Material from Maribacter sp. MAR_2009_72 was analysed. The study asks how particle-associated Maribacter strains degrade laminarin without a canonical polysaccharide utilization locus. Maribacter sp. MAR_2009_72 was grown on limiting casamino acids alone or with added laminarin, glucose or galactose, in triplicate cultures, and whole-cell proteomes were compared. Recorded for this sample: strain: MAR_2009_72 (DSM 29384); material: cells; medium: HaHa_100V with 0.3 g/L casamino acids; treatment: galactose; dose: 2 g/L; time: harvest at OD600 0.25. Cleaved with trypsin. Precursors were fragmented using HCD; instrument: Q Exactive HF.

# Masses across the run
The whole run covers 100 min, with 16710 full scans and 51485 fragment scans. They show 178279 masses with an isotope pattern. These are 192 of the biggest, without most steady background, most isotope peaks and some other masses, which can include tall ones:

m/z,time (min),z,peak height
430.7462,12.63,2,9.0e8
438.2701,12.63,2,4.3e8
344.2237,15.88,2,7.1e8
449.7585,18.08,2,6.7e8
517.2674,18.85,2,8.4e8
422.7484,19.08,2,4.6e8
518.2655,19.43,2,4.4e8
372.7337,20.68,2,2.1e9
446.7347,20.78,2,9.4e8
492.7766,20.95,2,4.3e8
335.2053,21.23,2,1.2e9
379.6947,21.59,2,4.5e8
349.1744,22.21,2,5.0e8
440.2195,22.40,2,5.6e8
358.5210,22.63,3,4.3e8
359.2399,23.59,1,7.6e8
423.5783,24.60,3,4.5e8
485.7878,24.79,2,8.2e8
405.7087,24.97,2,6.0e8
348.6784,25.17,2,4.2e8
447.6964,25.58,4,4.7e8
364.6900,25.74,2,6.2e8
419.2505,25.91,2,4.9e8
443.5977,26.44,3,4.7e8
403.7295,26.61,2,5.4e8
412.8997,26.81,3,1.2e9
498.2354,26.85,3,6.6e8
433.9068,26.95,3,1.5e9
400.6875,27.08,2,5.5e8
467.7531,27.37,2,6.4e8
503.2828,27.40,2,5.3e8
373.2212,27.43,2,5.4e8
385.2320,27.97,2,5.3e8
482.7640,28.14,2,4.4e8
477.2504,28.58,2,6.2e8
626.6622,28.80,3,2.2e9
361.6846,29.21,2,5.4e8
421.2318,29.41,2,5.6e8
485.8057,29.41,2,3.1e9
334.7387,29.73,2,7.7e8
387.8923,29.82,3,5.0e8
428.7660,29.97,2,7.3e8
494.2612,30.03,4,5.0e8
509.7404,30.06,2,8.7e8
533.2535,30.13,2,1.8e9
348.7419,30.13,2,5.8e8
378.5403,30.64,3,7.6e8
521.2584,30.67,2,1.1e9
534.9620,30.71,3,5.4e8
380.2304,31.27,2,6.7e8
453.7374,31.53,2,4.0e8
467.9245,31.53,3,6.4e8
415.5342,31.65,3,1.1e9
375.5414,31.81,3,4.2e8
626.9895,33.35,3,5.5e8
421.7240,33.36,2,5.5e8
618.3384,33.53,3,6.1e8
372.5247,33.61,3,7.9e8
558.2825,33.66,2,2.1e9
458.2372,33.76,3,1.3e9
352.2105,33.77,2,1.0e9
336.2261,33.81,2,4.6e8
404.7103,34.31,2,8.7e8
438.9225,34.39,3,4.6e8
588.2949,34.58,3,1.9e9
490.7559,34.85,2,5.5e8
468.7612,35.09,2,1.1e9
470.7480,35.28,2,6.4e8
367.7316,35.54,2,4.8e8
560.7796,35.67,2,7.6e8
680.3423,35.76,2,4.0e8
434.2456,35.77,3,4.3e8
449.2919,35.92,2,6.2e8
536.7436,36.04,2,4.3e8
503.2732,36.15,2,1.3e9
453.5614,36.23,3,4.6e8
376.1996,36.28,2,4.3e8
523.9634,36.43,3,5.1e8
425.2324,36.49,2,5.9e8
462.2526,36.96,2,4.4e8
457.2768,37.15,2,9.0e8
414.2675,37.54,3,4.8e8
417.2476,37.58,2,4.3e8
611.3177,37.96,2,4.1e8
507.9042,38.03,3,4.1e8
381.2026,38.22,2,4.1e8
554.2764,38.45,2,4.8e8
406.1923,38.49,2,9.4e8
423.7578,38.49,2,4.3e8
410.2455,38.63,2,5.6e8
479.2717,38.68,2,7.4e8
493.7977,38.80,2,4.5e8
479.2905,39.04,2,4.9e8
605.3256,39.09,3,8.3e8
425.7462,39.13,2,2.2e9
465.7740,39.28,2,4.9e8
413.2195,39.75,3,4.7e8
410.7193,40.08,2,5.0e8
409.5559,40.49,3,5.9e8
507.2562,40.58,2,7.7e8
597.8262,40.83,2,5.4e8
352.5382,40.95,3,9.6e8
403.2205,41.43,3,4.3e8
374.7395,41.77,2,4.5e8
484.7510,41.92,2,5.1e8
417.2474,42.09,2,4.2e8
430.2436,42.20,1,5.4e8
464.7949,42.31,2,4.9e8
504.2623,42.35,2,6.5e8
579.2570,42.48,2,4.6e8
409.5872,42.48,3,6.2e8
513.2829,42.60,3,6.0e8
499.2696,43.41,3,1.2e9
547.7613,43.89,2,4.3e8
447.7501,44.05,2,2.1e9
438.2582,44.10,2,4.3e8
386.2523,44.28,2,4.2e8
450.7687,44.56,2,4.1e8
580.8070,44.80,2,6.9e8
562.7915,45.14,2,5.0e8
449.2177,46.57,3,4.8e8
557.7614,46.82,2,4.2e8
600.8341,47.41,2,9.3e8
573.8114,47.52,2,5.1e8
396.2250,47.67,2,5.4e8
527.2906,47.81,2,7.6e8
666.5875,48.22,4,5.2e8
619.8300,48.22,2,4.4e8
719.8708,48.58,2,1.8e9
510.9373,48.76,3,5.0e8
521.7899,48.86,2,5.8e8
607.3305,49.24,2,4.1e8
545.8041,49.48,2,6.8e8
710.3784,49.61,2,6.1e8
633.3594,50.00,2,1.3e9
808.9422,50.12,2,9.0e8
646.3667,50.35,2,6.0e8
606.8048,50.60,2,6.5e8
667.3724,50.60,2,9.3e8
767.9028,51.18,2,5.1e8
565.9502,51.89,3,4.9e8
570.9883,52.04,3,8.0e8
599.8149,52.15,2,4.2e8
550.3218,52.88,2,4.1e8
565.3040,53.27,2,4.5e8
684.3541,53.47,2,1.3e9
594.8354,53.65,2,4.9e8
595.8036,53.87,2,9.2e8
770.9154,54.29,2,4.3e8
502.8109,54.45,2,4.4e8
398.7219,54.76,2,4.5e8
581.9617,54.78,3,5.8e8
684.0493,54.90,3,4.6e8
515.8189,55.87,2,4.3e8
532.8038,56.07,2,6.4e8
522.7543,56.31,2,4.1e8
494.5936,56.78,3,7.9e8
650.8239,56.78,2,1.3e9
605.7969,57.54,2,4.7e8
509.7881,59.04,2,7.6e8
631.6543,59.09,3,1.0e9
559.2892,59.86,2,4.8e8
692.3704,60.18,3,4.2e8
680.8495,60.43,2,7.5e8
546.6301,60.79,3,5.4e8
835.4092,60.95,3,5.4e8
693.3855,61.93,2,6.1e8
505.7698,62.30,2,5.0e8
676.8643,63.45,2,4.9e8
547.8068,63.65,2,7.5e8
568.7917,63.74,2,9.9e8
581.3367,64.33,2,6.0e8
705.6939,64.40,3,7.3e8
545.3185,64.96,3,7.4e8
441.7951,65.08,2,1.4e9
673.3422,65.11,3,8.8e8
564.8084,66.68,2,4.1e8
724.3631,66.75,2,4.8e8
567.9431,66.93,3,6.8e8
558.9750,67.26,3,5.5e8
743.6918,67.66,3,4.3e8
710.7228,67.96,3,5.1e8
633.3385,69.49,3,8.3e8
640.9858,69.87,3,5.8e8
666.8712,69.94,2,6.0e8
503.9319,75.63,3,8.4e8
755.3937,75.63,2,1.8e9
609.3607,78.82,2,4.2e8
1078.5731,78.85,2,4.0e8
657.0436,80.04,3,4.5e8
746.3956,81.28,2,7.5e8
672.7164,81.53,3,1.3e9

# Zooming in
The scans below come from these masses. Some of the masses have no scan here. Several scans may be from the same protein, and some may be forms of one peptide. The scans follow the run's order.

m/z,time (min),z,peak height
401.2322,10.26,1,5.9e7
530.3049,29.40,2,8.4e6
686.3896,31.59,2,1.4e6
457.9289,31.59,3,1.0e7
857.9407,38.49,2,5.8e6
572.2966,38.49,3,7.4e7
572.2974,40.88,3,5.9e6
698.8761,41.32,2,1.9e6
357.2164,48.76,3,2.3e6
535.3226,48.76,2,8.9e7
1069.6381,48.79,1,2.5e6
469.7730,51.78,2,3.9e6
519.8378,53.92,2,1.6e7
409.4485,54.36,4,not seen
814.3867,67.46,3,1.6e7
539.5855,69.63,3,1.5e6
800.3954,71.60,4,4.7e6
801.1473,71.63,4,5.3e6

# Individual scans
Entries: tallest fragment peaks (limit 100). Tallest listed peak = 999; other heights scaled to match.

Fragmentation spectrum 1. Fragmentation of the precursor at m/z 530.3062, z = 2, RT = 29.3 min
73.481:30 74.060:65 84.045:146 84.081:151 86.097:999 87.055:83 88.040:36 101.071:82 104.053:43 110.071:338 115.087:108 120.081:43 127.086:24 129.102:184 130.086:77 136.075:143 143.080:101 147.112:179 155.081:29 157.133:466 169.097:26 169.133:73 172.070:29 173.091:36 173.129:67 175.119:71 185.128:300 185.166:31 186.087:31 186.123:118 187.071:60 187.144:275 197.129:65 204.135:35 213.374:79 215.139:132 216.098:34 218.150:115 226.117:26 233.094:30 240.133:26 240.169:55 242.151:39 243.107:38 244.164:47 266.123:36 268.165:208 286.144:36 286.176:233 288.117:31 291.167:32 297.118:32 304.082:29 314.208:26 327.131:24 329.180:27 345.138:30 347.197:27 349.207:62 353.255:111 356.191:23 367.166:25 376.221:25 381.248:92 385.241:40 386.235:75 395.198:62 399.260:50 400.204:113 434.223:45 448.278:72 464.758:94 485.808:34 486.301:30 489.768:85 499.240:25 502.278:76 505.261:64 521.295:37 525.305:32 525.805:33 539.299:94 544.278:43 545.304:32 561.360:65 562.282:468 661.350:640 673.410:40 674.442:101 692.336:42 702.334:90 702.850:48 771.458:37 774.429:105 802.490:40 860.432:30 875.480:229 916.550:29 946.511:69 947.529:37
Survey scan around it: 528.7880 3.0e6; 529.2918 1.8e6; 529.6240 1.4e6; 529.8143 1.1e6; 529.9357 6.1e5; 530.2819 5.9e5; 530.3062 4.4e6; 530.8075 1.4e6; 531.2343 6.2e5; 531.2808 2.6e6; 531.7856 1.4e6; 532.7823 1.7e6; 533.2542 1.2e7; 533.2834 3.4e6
Assignment: IATIVGASEAK (99%)
Peak annotations: 74.060 imm T | 84.045 imm E-H2O | 84.081 imm K-NH3 | 86.097 imm L/I | 129.102 y1-H2O | 130.086 y1-NH3 | 147.112 y1 | 155.081 int AT-H2O | 157.133 a2 | 173.091 int AT | 185.128 b2 | 187.144 int TI-CO | 197.129 int TI-H2O | 215.139 int TI | 216.098 int GAS | 218.150 y2 | 268.165 b3-H2O | 286.176 b3 | 288.117 int ASE | 314.208 int TIV | 329.180 y3-H2O | 345.138 int GASE | 381.248 b4-H2O | 385.241 int ATIV | 399.260 b4 | 434.223 y4 | 464.758 y10-H2O(2+) | 505.261 y5 | 521.295 p-H2O(2+) | 562.282 y6 | 661.350 y7 | 774.429 y8 | 875.480 y9 | 946.511 y10
Looks chimeric with: AANGAIIVTTK/2 at m/z 529.81, with 143.080 b2 | 349.207 y3 | 448.278 y4 | 561.360 y5 | 674.442 y6 | 916.550 y9

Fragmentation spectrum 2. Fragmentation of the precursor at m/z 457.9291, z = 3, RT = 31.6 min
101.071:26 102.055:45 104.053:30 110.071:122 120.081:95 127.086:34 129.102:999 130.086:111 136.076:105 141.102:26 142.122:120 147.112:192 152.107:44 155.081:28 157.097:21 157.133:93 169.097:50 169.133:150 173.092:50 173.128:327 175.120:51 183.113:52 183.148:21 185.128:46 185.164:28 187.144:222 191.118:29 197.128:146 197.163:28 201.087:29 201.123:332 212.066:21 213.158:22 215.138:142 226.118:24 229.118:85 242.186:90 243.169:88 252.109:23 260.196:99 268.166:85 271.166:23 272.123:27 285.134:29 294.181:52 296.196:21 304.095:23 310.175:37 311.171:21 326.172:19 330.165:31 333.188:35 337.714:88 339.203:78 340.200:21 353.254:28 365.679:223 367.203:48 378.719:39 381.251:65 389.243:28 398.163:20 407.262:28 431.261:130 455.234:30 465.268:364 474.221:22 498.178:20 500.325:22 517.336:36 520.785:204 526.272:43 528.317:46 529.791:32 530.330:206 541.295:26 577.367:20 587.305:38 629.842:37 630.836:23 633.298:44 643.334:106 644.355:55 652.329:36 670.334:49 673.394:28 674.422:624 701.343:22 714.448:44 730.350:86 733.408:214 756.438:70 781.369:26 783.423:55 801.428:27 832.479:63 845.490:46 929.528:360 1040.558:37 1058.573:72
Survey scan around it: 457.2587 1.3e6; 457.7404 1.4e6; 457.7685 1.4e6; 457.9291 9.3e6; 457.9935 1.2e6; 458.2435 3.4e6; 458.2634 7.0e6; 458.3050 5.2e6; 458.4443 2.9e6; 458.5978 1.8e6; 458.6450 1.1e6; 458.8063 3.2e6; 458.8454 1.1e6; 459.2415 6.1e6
Assignment: ITVEPVSEKELK (99%)
Peak annotations: 102.055 imm E | 129.102 y1-H2O | 130.086 y1-NH3 | 147.112 y1 | 187.144 a2 | 197.128 b2-H2O | 215.138 b2 | 242.186 y2-H2O | 243.169 y2-NH3 | 260.196 y2 | 296.196 b3-H2O | 326.172 int VEP | 330.165 int TVE | 367.203 y6(2+) | 389.243 y3 | 465.268 y8(2+) | 474.221 int SEKE | 517.336 y4 | 520.785 y9-H2O(2+) | 529.791 y9(2+) | 629.842 y11(2+) | 733.408 y6 | 832.479 y7 | 929.528 y8 | 1040.558 y9-H2O | 1058.573 y9
Looks chimeric with: EAAIVGNLK/2 at m/z 457.77, with 201.087 b2 | 272.123 b3 | 431.261 y4 | 530.330 y5 | 541.295 b6 | 714.448 y7

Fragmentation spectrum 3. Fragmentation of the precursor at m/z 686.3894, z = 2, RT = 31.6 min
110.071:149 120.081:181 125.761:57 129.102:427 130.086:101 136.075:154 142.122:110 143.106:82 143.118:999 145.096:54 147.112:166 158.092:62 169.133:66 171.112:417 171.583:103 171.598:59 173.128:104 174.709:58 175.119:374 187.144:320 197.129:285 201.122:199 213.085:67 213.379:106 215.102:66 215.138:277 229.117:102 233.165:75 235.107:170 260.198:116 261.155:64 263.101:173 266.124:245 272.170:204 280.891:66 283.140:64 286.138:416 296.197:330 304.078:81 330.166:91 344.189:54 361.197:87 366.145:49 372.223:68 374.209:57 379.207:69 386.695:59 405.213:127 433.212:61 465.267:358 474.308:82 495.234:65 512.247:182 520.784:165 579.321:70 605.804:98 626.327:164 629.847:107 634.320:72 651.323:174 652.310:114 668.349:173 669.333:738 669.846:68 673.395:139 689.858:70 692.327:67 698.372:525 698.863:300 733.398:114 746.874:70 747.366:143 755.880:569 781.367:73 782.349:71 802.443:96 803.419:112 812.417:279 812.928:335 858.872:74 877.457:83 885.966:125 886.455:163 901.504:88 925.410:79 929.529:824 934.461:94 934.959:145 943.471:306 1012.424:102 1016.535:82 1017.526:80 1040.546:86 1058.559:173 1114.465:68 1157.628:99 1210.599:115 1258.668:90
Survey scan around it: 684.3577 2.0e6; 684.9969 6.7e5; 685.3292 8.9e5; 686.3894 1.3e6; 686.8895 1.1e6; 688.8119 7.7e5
The same neutral mass as scan 2, at another charge and at about the same time. The peaks in common include scan 2's b2, y1, y2, y6, y8, y8(2+), y9 and y11(2+).
Assignment: ITVEPVSEKELK (99%)
Peak annotations: 129.102 y1-H2O | 130.086 y1-NH3 | 147.112 y1 | 187.144 a2 | 197.129 b2-H2O | 215.138 b2 | 260.198 y2 | 296.197 b3-H2O | 330.166 int TVE | 465.267 y8(2+) | 520.784 y9-H2O(2+) | 579.321 y10(2+) | 629.847 y11(2+) | 733.398 y6 | 929.529 y8 | 1040.546 y9-H2O | 1058.559 y9 | 1157.628 y10 | 1258.668 y11

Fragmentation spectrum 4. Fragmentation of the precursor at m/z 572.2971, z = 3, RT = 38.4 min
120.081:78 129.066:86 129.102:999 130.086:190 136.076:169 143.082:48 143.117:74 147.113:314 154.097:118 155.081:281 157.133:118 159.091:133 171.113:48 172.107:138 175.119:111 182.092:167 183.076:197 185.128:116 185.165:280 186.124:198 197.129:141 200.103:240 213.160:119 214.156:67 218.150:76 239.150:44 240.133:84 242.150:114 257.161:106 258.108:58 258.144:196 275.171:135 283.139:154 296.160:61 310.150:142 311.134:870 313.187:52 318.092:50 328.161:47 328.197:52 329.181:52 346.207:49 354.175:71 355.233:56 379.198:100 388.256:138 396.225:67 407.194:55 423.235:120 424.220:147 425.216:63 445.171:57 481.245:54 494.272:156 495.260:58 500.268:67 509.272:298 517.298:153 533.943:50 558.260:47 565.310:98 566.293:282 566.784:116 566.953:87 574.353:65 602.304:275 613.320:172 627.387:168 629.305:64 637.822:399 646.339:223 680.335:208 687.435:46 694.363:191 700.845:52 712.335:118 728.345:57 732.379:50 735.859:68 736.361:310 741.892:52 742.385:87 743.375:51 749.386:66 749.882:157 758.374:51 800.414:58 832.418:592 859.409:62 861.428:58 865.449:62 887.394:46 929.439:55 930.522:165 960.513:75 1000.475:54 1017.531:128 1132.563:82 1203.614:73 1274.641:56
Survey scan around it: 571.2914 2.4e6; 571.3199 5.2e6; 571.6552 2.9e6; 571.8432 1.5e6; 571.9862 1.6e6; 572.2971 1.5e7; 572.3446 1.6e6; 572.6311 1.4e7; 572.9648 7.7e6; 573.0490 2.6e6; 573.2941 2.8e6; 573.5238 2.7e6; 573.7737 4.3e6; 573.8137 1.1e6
Assignment: no confident match

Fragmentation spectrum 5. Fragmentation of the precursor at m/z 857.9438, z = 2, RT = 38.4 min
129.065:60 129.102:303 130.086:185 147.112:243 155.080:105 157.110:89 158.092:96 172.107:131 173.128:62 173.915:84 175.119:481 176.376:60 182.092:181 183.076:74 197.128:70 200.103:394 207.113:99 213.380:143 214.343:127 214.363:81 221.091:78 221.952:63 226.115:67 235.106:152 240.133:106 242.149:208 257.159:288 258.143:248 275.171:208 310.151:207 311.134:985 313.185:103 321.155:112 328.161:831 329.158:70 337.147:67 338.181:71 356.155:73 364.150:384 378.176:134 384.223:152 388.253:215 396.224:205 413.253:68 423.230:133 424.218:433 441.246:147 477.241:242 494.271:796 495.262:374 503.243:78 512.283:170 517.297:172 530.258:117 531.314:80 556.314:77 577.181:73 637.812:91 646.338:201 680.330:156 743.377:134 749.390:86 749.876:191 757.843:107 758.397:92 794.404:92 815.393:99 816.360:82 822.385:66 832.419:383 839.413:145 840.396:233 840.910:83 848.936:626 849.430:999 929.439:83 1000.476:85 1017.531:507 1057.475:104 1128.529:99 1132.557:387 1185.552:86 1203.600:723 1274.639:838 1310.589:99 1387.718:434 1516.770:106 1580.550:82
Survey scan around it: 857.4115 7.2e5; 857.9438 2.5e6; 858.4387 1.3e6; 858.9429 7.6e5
Assignment: unassigned

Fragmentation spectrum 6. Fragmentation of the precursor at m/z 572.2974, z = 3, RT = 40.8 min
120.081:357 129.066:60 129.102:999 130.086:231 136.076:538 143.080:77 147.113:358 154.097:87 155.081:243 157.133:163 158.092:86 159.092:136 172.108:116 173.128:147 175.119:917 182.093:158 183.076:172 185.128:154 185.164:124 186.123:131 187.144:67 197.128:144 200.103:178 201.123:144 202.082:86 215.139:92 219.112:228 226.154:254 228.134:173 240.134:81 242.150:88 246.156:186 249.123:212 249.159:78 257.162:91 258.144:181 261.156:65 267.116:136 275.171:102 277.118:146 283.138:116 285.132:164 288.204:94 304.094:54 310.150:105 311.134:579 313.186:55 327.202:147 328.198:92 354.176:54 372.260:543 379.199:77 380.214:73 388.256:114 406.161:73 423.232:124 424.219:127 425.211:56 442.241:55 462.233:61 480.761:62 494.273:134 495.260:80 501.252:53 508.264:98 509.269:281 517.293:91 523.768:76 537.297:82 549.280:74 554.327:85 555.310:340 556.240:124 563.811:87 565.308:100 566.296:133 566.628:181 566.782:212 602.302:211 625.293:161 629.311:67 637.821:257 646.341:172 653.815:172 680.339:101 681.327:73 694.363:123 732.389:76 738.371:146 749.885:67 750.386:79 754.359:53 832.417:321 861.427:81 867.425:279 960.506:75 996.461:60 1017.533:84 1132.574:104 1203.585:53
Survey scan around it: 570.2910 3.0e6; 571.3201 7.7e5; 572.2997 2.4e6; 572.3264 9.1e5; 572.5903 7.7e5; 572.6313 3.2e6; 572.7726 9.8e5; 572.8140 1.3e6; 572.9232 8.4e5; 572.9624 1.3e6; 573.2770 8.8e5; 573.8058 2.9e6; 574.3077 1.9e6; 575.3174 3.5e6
Assignment: no peptide assigned

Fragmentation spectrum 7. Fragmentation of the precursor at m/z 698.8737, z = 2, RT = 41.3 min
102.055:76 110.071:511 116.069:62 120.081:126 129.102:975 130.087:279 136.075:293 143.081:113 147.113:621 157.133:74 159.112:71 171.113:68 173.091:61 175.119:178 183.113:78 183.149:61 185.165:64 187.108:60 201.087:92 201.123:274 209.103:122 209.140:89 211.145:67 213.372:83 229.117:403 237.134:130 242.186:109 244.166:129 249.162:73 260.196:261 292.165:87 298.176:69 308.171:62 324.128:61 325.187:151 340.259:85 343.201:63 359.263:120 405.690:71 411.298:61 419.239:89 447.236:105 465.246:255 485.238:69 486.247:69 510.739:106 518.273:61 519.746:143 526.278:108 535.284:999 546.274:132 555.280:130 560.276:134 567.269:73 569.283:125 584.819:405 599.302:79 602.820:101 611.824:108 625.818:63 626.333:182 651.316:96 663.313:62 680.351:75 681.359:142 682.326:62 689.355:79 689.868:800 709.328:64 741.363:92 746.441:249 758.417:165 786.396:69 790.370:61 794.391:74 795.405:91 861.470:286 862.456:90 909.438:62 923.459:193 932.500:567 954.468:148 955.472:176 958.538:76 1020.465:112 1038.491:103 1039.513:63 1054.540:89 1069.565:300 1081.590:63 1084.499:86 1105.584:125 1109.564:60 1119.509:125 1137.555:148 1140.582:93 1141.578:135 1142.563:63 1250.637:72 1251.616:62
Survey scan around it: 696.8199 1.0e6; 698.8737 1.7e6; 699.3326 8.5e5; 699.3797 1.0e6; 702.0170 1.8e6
Assignment: EVVHADGSKDVIK (99%)
Peak annotations: 102.055 a1 | 110.071 imm H | 129.102 y1-H2O | 130.087 y1-NH3 | 147.113 y1 | 201.123 a2 | 209.103 int HA | 209.140 int VH-CO | 229.117 b2 | 237.134 int VH | 242.186 y2-H2O | 260.196 y2 | 308.171 int VHA | 324.128 int HAD | 359.263 y3 | 447.236 b4-H2O | 465.246 b4 | 510.739 b10-H2O(2+) | 518.273 b5-H2O | 519.746 b10(2+) | 526.278 y10-H2O(2+) | 535.284 y10(2+) | 560.276 b11-H2O(2+) | 569.283 b11(2+) | 584.819 y11(2+) | 625.818 b12(2+) | 651.316 b6 | 689.868 p-H2O(2+) | 746.441 y7 | 861.470 y8 | 923.459 b9 | 932.500 y9 | 1020.465 b10-H2O | 1038.491 b10 | 1069.565 y10 | 1109.564 a11 | 1137.555 b11 | 1250.637 b12

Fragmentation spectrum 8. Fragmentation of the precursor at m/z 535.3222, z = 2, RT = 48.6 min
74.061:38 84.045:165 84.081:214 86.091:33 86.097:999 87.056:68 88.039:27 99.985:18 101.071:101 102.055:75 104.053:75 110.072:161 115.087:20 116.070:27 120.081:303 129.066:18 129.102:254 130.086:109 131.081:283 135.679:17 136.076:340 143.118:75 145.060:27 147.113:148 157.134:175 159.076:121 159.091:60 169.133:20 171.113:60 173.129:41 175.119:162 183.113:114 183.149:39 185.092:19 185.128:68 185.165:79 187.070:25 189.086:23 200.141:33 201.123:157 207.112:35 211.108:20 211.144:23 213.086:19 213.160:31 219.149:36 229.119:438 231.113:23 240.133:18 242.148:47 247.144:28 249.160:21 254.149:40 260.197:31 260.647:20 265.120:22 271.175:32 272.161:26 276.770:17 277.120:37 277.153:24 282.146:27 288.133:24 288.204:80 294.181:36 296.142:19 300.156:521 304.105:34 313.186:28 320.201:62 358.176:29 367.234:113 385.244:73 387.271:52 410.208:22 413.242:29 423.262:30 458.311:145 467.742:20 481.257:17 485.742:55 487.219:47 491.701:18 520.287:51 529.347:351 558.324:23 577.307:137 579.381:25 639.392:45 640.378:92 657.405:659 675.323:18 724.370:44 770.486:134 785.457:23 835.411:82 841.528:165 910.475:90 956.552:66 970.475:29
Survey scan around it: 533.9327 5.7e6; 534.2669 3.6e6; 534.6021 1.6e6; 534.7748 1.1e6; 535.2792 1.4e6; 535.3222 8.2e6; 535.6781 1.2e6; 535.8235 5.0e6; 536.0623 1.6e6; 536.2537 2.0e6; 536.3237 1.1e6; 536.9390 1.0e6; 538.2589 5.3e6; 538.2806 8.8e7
Assignment: LDAIQAAVLR (99%)
Peak annotations: 84.045 imm Q-NH3 | 86.097 imm L/I | 88.039 imm D | 101.071 imm Q | 143.118 int AV-CO | 157.134 int AI-CO | 159.076 int DA-CO | 171.113 int AV | 175.119 y1 | 185.128 int AI | 185.165 int VL-CO | 187.070 int DA | 201.123 a2 | 211.108 b2-H2O | 213.160 int VL | 229.119 b2 | 242.148 int IQ | 271.175 y2-NH3 | 272.161 a3 | 282.146 b3-H2O | 288.204 y2 | 300.156 b3 | 313.186 int AIQ | 385.244 a4 | 387.271 y3 | 413.242 b4 | 458.311 y4 | 529.347 y5 | 640.378 y6-NH3 | 657.405 y6 | 770.486 y7 | 841.528 y8 | 956.552 y9

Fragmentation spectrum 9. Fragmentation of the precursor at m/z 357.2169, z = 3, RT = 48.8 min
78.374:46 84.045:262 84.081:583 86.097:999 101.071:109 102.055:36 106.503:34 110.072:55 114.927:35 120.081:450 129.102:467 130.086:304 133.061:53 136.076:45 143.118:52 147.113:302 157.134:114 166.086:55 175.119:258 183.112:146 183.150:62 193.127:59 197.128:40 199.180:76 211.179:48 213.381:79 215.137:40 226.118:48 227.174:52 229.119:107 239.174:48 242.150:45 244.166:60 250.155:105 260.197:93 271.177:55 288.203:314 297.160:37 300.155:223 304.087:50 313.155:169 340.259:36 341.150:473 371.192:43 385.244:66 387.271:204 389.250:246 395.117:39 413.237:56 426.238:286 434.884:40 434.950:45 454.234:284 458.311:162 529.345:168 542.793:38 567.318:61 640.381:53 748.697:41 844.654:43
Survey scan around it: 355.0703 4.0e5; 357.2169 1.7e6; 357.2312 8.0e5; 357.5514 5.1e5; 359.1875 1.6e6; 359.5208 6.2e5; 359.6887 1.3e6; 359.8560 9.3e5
The same neutral mass as scan 8, at another charge and at about the same time. Recurring here: scan 8's b2, b3, b4, y1, y2, y3, y4 and y5.
Assignment: LDAIQAAVLR (99%)
Peak annotations: 84.045 imm Q-NH3 | 86.097 imm L/I | 101.071 imm Q | 175.119 y1 | 229.119 b2 | 242.150 int AAV | 271.177 y2-NH3 | 288.203 y2 | 300.155 b3 | 385.244 a4 | 387.271 y3 | 413.237 b4 | 458.311 y4 | 529.345 y5 | 640.381 y6-NH3

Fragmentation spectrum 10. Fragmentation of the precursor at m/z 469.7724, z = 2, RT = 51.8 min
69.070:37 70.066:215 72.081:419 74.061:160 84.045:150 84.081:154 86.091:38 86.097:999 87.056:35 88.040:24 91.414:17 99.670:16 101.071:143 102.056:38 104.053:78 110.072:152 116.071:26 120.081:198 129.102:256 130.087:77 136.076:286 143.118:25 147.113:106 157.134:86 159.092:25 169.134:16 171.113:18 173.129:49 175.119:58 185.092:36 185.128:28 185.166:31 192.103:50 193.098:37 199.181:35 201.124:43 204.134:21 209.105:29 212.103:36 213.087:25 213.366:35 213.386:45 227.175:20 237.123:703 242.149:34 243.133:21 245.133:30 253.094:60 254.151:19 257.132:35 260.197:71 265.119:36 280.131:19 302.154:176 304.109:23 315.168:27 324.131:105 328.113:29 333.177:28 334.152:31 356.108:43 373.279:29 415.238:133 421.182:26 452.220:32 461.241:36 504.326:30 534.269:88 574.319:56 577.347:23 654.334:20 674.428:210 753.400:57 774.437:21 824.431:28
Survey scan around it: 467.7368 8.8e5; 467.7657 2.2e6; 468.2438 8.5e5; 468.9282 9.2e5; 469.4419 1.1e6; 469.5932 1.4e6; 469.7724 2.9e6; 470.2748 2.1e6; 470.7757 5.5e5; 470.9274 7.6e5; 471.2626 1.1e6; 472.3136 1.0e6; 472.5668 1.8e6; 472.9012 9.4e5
Assignment: TYGLMLIK (95%)
Protein: LPS export ABC transporter periplasmic protein LptC (lptC, A0A223V6L6, Maribacter cobaltidurans)
Peak annotations: 74.061 a1 | 84.081 imm K-NH3 | 86.097 imm L/I | 104.053 imm M | 129.102 y1-H2O | 130.087 y1-NH3 | 136.076 imm Y | 143.118 int GL-CO | 147.113 y1 | 171.113 int GL | 199.181 int LI-CO | 227.175 int LI | 237.123 a2 | 245.133 int LM | 260.197 y2 | 265.119 b2 | 302.154 int GLM | 373.279 y3 | 415.238 int GLML | 504.326 y4 | 674.428 y6
Looks chimeric with: DHAPIVSLLQEGK/3 at m/z 469.59, with 204.134 y2 | 253.094 b2 | 324.131 b3 | 333.177 y3 | 421.182 b4 | 534.269 b5 | 574.319 y5 | 774.437 y7

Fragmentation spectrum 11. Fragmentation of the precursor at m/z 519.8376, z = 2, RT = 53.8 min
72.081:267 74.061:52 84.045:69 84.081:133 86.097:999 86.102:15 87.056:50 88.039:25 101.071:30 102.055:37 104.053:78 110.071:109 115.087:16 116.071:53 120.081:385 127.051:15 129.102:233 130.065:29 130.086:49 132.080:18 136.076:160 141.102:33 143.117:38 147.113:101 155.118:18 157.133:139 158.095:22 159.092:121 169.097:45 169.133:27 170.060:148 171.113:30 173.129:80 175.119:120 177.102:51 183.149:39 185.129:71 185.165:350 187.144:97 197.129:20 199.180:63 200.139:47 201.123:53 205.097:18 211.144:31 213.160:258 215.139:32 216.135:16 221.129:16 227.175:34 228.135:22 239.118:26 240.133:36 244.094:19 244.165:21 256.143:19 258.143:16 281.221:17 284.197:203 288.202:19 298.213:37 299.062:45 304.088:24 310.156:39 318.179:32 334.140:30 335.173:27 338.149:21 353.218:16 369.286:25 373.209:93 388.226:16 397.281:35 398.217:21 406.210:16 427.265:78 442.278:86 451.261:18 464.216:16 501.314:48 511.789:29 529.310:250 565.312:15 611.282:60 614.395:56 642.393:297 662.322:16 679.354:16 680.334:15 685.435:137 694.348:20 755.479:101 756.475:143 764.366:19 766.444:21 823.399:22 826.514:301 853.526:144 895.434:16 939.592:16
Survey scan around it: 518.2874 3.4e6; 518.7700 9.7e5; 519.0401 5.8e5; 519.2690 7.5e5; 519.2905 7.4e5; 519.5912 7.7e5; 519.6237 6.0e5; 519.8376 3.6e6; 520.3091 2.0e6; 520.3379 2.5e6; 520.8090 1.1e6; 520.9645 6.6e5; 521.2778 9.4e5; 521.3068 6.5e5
Assignment: ILAVISGPLR (50%); alternatively ILAVISGPIR (50%)
Protein: LPS export ABC transporter periplasmic protein LptC (lptC, A0A223V6L6, Maribacter cobaltidurans)
Peak annotations for the leading candidate: 72.081 imm V | 86.097 imm L/I | 158.095 y1-NH3 | 175.119 y1 | 199.180 a2 | 227.175 b2 | 240.133 int ISG-H2O | 258.143 int ISG | 284.197 int LAV | 288.202 y2 | 298.213 b3 | 369.286 a4 | 397.281 b4 | 442.278 y4 | 529.310 y5 | 642.393 y6

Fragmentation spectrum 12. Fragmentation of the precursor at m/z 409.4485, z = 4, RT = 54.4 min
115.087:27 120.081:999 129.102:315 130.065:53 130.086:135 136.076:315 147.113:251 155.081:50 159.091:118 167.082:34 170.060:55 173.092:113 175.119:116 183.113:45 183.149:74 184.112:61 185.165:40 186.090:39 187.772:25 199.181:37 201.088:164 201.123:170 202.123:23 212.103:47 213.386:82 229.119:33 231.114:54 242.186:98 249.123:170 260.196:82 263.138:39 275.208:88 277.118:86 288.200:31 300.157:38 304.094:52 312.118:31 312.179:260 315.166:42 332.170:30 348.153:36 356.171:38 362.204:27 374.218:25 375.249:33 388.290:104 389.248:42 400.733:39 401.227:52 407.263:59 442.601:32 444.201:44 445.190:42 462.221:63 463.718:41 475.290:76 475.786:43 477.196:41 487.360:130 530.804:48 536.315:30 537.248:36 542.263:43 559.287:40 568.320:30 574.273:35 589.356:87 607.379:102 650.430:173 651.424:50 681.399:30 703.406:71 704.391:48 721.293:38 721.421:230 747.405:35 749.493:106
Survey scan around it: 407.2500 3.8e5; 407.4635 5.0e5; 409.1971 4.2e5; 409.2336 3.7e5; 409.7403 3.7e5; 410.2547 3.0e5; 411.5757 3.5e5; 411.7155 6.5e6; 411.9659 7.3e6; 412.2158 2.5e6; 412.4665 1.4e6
Assignment: QFWVFNTHFDHR via the M+1 peak (80%)
Peak annotations: 120.081 imm F | 159.091 imm W | 175.119 y1 | 312.179 y2 | 356.171 y5(2+) | 444.201 b3-H2O | 445.190 b3-NH3 | 462.221 b3 | 463.718 y7(2+) | 537.248 y8(2+) | 574.273 y4

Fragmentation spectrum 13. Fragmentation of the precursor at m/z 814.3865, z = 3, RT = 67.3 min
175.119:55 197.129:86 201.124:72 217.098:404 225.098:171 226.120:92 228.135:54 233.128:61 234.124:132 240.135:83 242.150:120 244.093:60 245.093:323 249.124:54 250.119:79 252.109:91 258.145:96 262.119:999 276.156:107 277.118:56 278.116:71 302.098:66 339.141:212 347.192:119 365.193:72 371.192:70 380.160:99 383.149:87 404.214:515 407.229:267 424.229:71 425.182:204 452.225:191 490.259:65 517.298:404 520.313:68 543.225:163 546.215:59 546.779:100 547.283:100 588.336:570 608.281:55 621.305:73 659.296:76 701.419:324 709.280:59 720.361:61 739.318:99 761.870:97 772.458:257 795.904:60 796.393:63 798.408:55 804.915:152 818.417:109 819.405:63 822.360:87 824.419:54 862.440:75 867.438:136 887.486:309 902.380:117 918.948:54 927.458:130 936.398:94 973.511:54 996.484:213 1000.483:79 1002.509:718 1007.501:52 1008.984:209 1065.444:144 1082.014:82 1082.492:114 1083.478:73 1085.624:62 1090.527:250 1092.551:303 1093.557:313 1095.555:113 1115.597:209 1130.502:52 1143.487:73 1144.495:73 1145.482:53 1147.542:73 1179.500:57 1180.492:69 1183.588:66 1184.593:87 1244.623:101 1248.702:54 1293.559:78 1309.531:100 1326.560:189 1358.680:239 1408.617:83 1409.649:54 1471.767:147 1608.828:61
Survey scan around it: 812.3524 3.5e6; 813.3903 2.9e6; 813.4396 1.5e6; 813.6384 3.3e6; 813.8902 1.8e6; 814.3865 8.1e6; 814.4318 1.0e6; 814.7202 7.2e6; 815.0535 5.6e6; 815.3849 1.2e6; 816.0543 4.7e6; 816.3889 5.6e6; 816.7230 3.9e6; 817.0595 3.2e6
Assignment: FNYYMNHLNEIDDALALGAEK (99%)
Peak annotations: 228.135 int LN | 234.124 a2 | 242.150 int ALG | 244.093 int NE | 245.093 b2-NH3 | 250.119 int NY-CO | 252.109 int NH | 258.145 y2-H2O | 262.119 b2 | 276.156 y2 | 278.116 int NY | 302.098 int DDA | 347.192 y3 | 365.193 int NHL | 371.192 int DALA | 383.149 int MNH | 404.214 y4 | 425.182 b3 | 517.298 y5 | 546.215 int YMNH | 588.336 y6 | 701.419 y7 | 772.458 y8 | 795.904 y15-H2O(2+) | 804.915 y15(2+) | 887.486 y9 | 918.948 y17-NH3(2+) | 927.458 y17(2+) | 1000.483 y18-NH3(2+) | 1002.509 y10 | 1008.984 y18(2+) | 1082.014 y19-NH3(2+) | 1083.478 b8 | 1090.527 y19(2+) | 1115.597 y11 | 1147.542 y20(2+) | 1179.500 b9-H2O | 1180.492 b9-NH3 | 1309.531 b10-NH3 | 1326.560 b10 | 1358.680 y13 | 1471.767 y14 | 1608.828 y15

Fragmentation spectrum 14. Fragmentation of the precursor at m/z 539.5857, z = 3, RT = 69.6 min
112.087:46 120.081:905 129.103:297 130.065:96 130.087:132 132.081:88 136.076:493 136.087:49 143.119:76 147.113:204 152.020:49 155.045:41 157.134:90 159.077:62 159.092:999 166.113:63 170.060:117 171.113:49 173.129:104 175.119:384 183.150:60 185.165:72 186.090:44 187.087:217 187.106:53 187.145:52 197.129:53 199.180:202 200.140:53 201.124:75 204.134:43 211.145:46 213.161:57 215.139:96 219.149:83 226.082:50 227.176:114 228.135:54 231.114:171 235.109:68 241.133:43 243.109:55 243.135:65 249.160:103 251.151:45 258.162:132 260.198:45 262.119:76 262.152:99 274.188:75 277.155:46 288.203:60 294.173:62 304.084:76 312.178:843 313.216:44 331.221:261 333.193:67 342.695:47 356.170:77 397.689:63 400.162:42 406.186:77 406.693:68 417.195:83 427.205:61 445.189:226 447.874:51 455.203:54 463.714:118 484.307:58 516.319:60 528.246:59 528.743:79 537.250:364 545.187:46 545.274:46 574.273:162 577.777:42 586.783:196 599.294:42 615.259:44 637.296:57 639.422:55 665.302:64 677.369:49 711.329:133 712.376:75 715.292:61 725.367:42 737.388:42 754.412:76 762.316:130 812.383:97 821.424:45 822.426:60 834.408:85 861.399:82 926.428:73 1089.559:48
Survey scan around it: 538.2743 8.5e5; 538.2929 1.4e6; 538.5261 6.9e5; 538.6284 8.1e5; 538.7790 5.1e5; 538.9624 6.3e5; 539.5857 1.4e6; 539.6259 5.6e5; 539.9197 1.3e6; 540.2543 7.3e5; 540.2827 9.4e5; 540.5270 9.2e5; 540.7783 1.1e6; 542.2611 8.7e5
Assignment: [-17.0265]-QFWVFNTHFDHR (99%)
Peak annotations: 112.087 imm R-NH3 | 120.081 imm F | 159.092 imm W | 175.119 y1 | 231.114 a2 | 262.119 int FN | 312.178 y2 | 356.170 y5(2+) | 397.689 y6-H2O(2+) | 400.162 int HFD | 406.693 y6(2+) | 417.195 a3 | 427.205 y3 | 445.189 b3 | 455.203 y7-NH3(2+) | 463.714 y7(2+) | 528.246 y8-H2O(2+) | 537.250 y8(2+) | 574.273 y4 | 577.777 y9-H2O(2+) | 586.783 y9(2+) | 711.329 y5 | 812.383 y6 | 926.428 y7

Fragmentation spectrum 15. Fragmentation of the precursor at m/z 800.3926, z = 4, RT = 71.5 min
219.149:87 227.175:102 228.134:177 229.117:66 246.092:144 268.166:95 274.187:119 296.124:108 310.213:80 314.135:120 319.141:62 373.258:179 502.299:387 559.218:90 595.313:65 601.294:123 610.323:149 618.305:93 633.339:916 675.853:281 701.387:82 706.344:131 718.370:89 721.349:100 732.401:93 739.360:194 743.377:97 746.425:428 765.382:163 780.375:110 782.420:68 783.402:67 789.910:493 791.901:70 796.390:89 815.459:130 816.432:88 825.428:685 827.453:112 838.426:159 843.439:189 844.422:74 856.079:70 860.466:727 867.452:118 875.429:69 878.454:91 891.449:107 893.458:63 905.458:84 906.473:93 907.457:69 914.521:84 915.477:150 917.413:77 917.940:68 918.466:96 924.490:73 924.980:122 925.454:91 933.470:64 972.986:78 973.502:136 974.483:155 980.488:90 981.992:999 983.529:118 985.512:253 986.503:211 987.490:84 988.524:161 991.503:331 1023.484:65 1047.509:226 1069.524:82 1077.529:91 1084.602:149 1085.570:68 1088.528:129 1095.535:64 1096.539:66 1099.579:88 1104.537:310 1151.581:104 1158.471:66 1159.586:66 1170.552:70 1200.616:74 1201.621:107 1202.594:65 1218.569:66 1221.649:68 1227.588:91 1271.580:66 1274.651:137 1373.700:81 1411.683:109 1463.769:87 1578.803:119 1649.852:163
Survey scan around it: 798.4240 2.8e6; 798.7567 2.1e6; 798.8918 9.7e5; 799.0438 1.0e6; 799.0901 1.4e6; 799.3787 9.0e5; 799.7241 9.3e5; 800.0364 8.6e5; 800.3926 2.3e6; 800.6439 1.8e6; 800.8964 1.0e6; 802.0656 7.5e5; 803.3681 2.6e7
Assignment: ITIIDRDGVTHEIDAPTDMNMNLMEVVR (99%)
Peak annotations: 227.175 int II | 228.134 int NL | 229.117 int ID | 246.092 int MN | 274.187 y2 | 296.124 int PTD-H2O | 310.213 b3-H2O | 314.135 int PTD | 373.258 y3 | 502.299 y4 | 559.218 int PTDMN | 633.339 y5 | 675.853 b12(2+) | 732.401 b13(2+) | 746.425 y6 | 780.375 b21(3+) | 789.910 b14(2+) | 816.432 b15-H2O(2+) | 825.428 b15(2+) | 827.453 b7 | 843.439 y7-NH3 | 856.079 b23(3+) | 860.466 y7 | 867.452 b8-NH3 | 915.477 b17-H2O(2+) | 924.490 b17(2+) | 972.986 b18-H2O(2+) | 973.502 y8-H2O | 974.483 y8-NH3 | 981.992 b18(2+) | 991.503 y8 | 1047.509 b19(2+) | 1084.602 b10 | 1088.528 y9-NH3 | 1095.535 b20-H2O(2+) | 1104.537 b20(2+) | 1218.569 y10-H2O | 1221.649 b11 | 1463.769 b13 | 1578.803 b14 | 1649.852 b15

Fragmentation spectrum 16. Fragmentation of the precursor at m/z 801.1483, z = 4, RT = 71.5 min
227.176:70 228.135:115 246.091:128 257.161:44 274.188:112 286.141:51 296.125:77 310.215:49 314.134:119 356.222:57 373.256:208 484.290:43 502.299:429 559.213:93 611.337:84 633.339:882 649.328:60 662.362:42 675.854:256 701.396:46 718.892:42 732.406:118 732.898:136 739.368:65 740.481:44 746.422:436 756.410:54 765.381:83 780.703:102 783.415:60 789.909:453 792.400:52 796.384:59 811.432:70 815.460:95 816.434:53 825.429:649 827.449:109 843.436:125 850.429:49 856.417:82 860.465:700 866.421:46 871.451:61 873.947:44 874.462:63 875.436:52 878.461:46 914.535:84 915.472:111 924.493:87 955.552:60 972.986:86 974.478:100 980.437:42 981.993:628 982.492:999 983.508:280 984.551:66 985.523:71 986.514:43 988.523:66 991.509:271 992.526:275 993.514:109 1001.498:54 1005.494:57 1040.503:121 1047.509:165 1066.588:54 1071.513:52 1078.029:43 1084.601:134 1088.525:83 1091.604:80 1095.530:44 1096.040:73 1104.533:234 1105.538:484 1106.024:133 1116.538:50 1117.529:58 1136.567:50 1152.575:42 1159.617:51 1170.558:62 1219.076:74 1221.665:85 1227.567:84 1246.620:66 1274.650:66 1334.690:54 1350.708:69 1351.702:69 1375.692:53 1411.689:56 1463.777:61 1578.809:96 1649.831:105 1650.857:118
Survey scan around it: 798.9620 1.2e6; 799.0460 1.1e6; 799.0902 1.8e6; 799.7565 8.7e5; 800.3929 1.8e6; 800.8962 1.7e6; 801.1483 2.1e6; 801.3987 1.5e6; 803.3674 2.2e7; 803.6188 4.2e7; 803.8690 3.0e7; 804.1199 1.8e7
Assignment: ITIIDRDGVTHEIDAPTDMNMNLMEVVR via the M+3 peak (99%)
Peak annotations: 227.176 int II | 228.135 int NL | 246.091 int MN | 257.161 y2-NH3 | 274.188 y2 | 296.125 int PTD-H2O | 310.215 b3-H2O | 314.134 int PTD | 373.256 y3 | 484.290 y4-H2O | 502.299 y4 | 611.337 b11(2+) | 633.339 y5 | 675.854 b12(2+) | 732.406 b13(2+) | 746.422 y6 | 789.909 b14(2+) | 816.434 b15-H2O(2+) | 825.429 b15(2+) | 843.436 y7-NH3 | 860.465 y7 | 873.947 b16(2+) | 915.472 b17-H2O(2+) | 972.986 b18-H2O(2+) | 974.478 y8-NH3 | 981.993 b18(2+) | 982.492 b18(2+) M+1 | 991.509 y8 | 1047.509 b19(2+) | 1066.588 b10-H2O | 1084.601 b10 | 1088.525 y9-NH3 | 1095.530 b20-H2O(2+) | 1096.040 b20-H2O(2+) M+1 | 1104.533 b20(2+) | 1105.538 y9 | 1221.665 b11 | 1350.708 b12 | 1351.702 b12 M+1 | 1463.777 b13 | 1578.809 b14 | 1649.831 b15

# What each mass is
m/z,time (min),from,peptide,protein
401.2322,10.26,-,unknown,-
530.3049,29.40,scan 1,IATIVGASEAK,-
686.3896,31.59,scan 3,ITVEPVSEKELK,-
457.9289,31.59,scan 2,ITVEPVSEKELK,-
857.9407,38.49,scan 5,unknown,-
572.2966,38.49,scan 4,unknown,-
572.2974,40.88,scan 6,unknown,-
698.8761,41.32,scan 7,EVVHADGSKDVIK,-
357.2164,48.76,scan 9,LDAIQAAVLR,-
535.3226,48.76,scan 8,LDAIQAAVLR,-
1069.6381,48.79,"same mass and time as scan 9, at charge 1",LDAIQAAVLR,-
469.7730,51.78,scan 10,TYGLMLIK,lptC
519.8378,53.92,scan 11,ILAVISGPLR (I or L uncertain),lptC
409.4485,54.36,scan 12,QFWVFNTHFDHR via the M+1 peak (uncertain),-
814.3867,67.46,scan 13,FNYYMNHLNEIDDALALGAEK,-
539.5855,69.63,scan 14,[-17.0265]-QFWVFNTHFDHR,-
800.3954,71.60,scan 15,ITIIDRDGVTHEIDAPTDMNMNLMEVVR,-
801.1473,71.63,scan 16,ITIIDRDGVTHEIDAPTDMNMNLMEVVR via the M+3 peak,-

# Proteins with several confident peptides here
- Scans 10 and 11: 2 peptides of LPS export ABC transporter periplasmic protein LptC (lptC, A0A223V6L6, Maribacter cobaltidurans). These scans cover residues 69-78 and 189-196 of its 201 residues.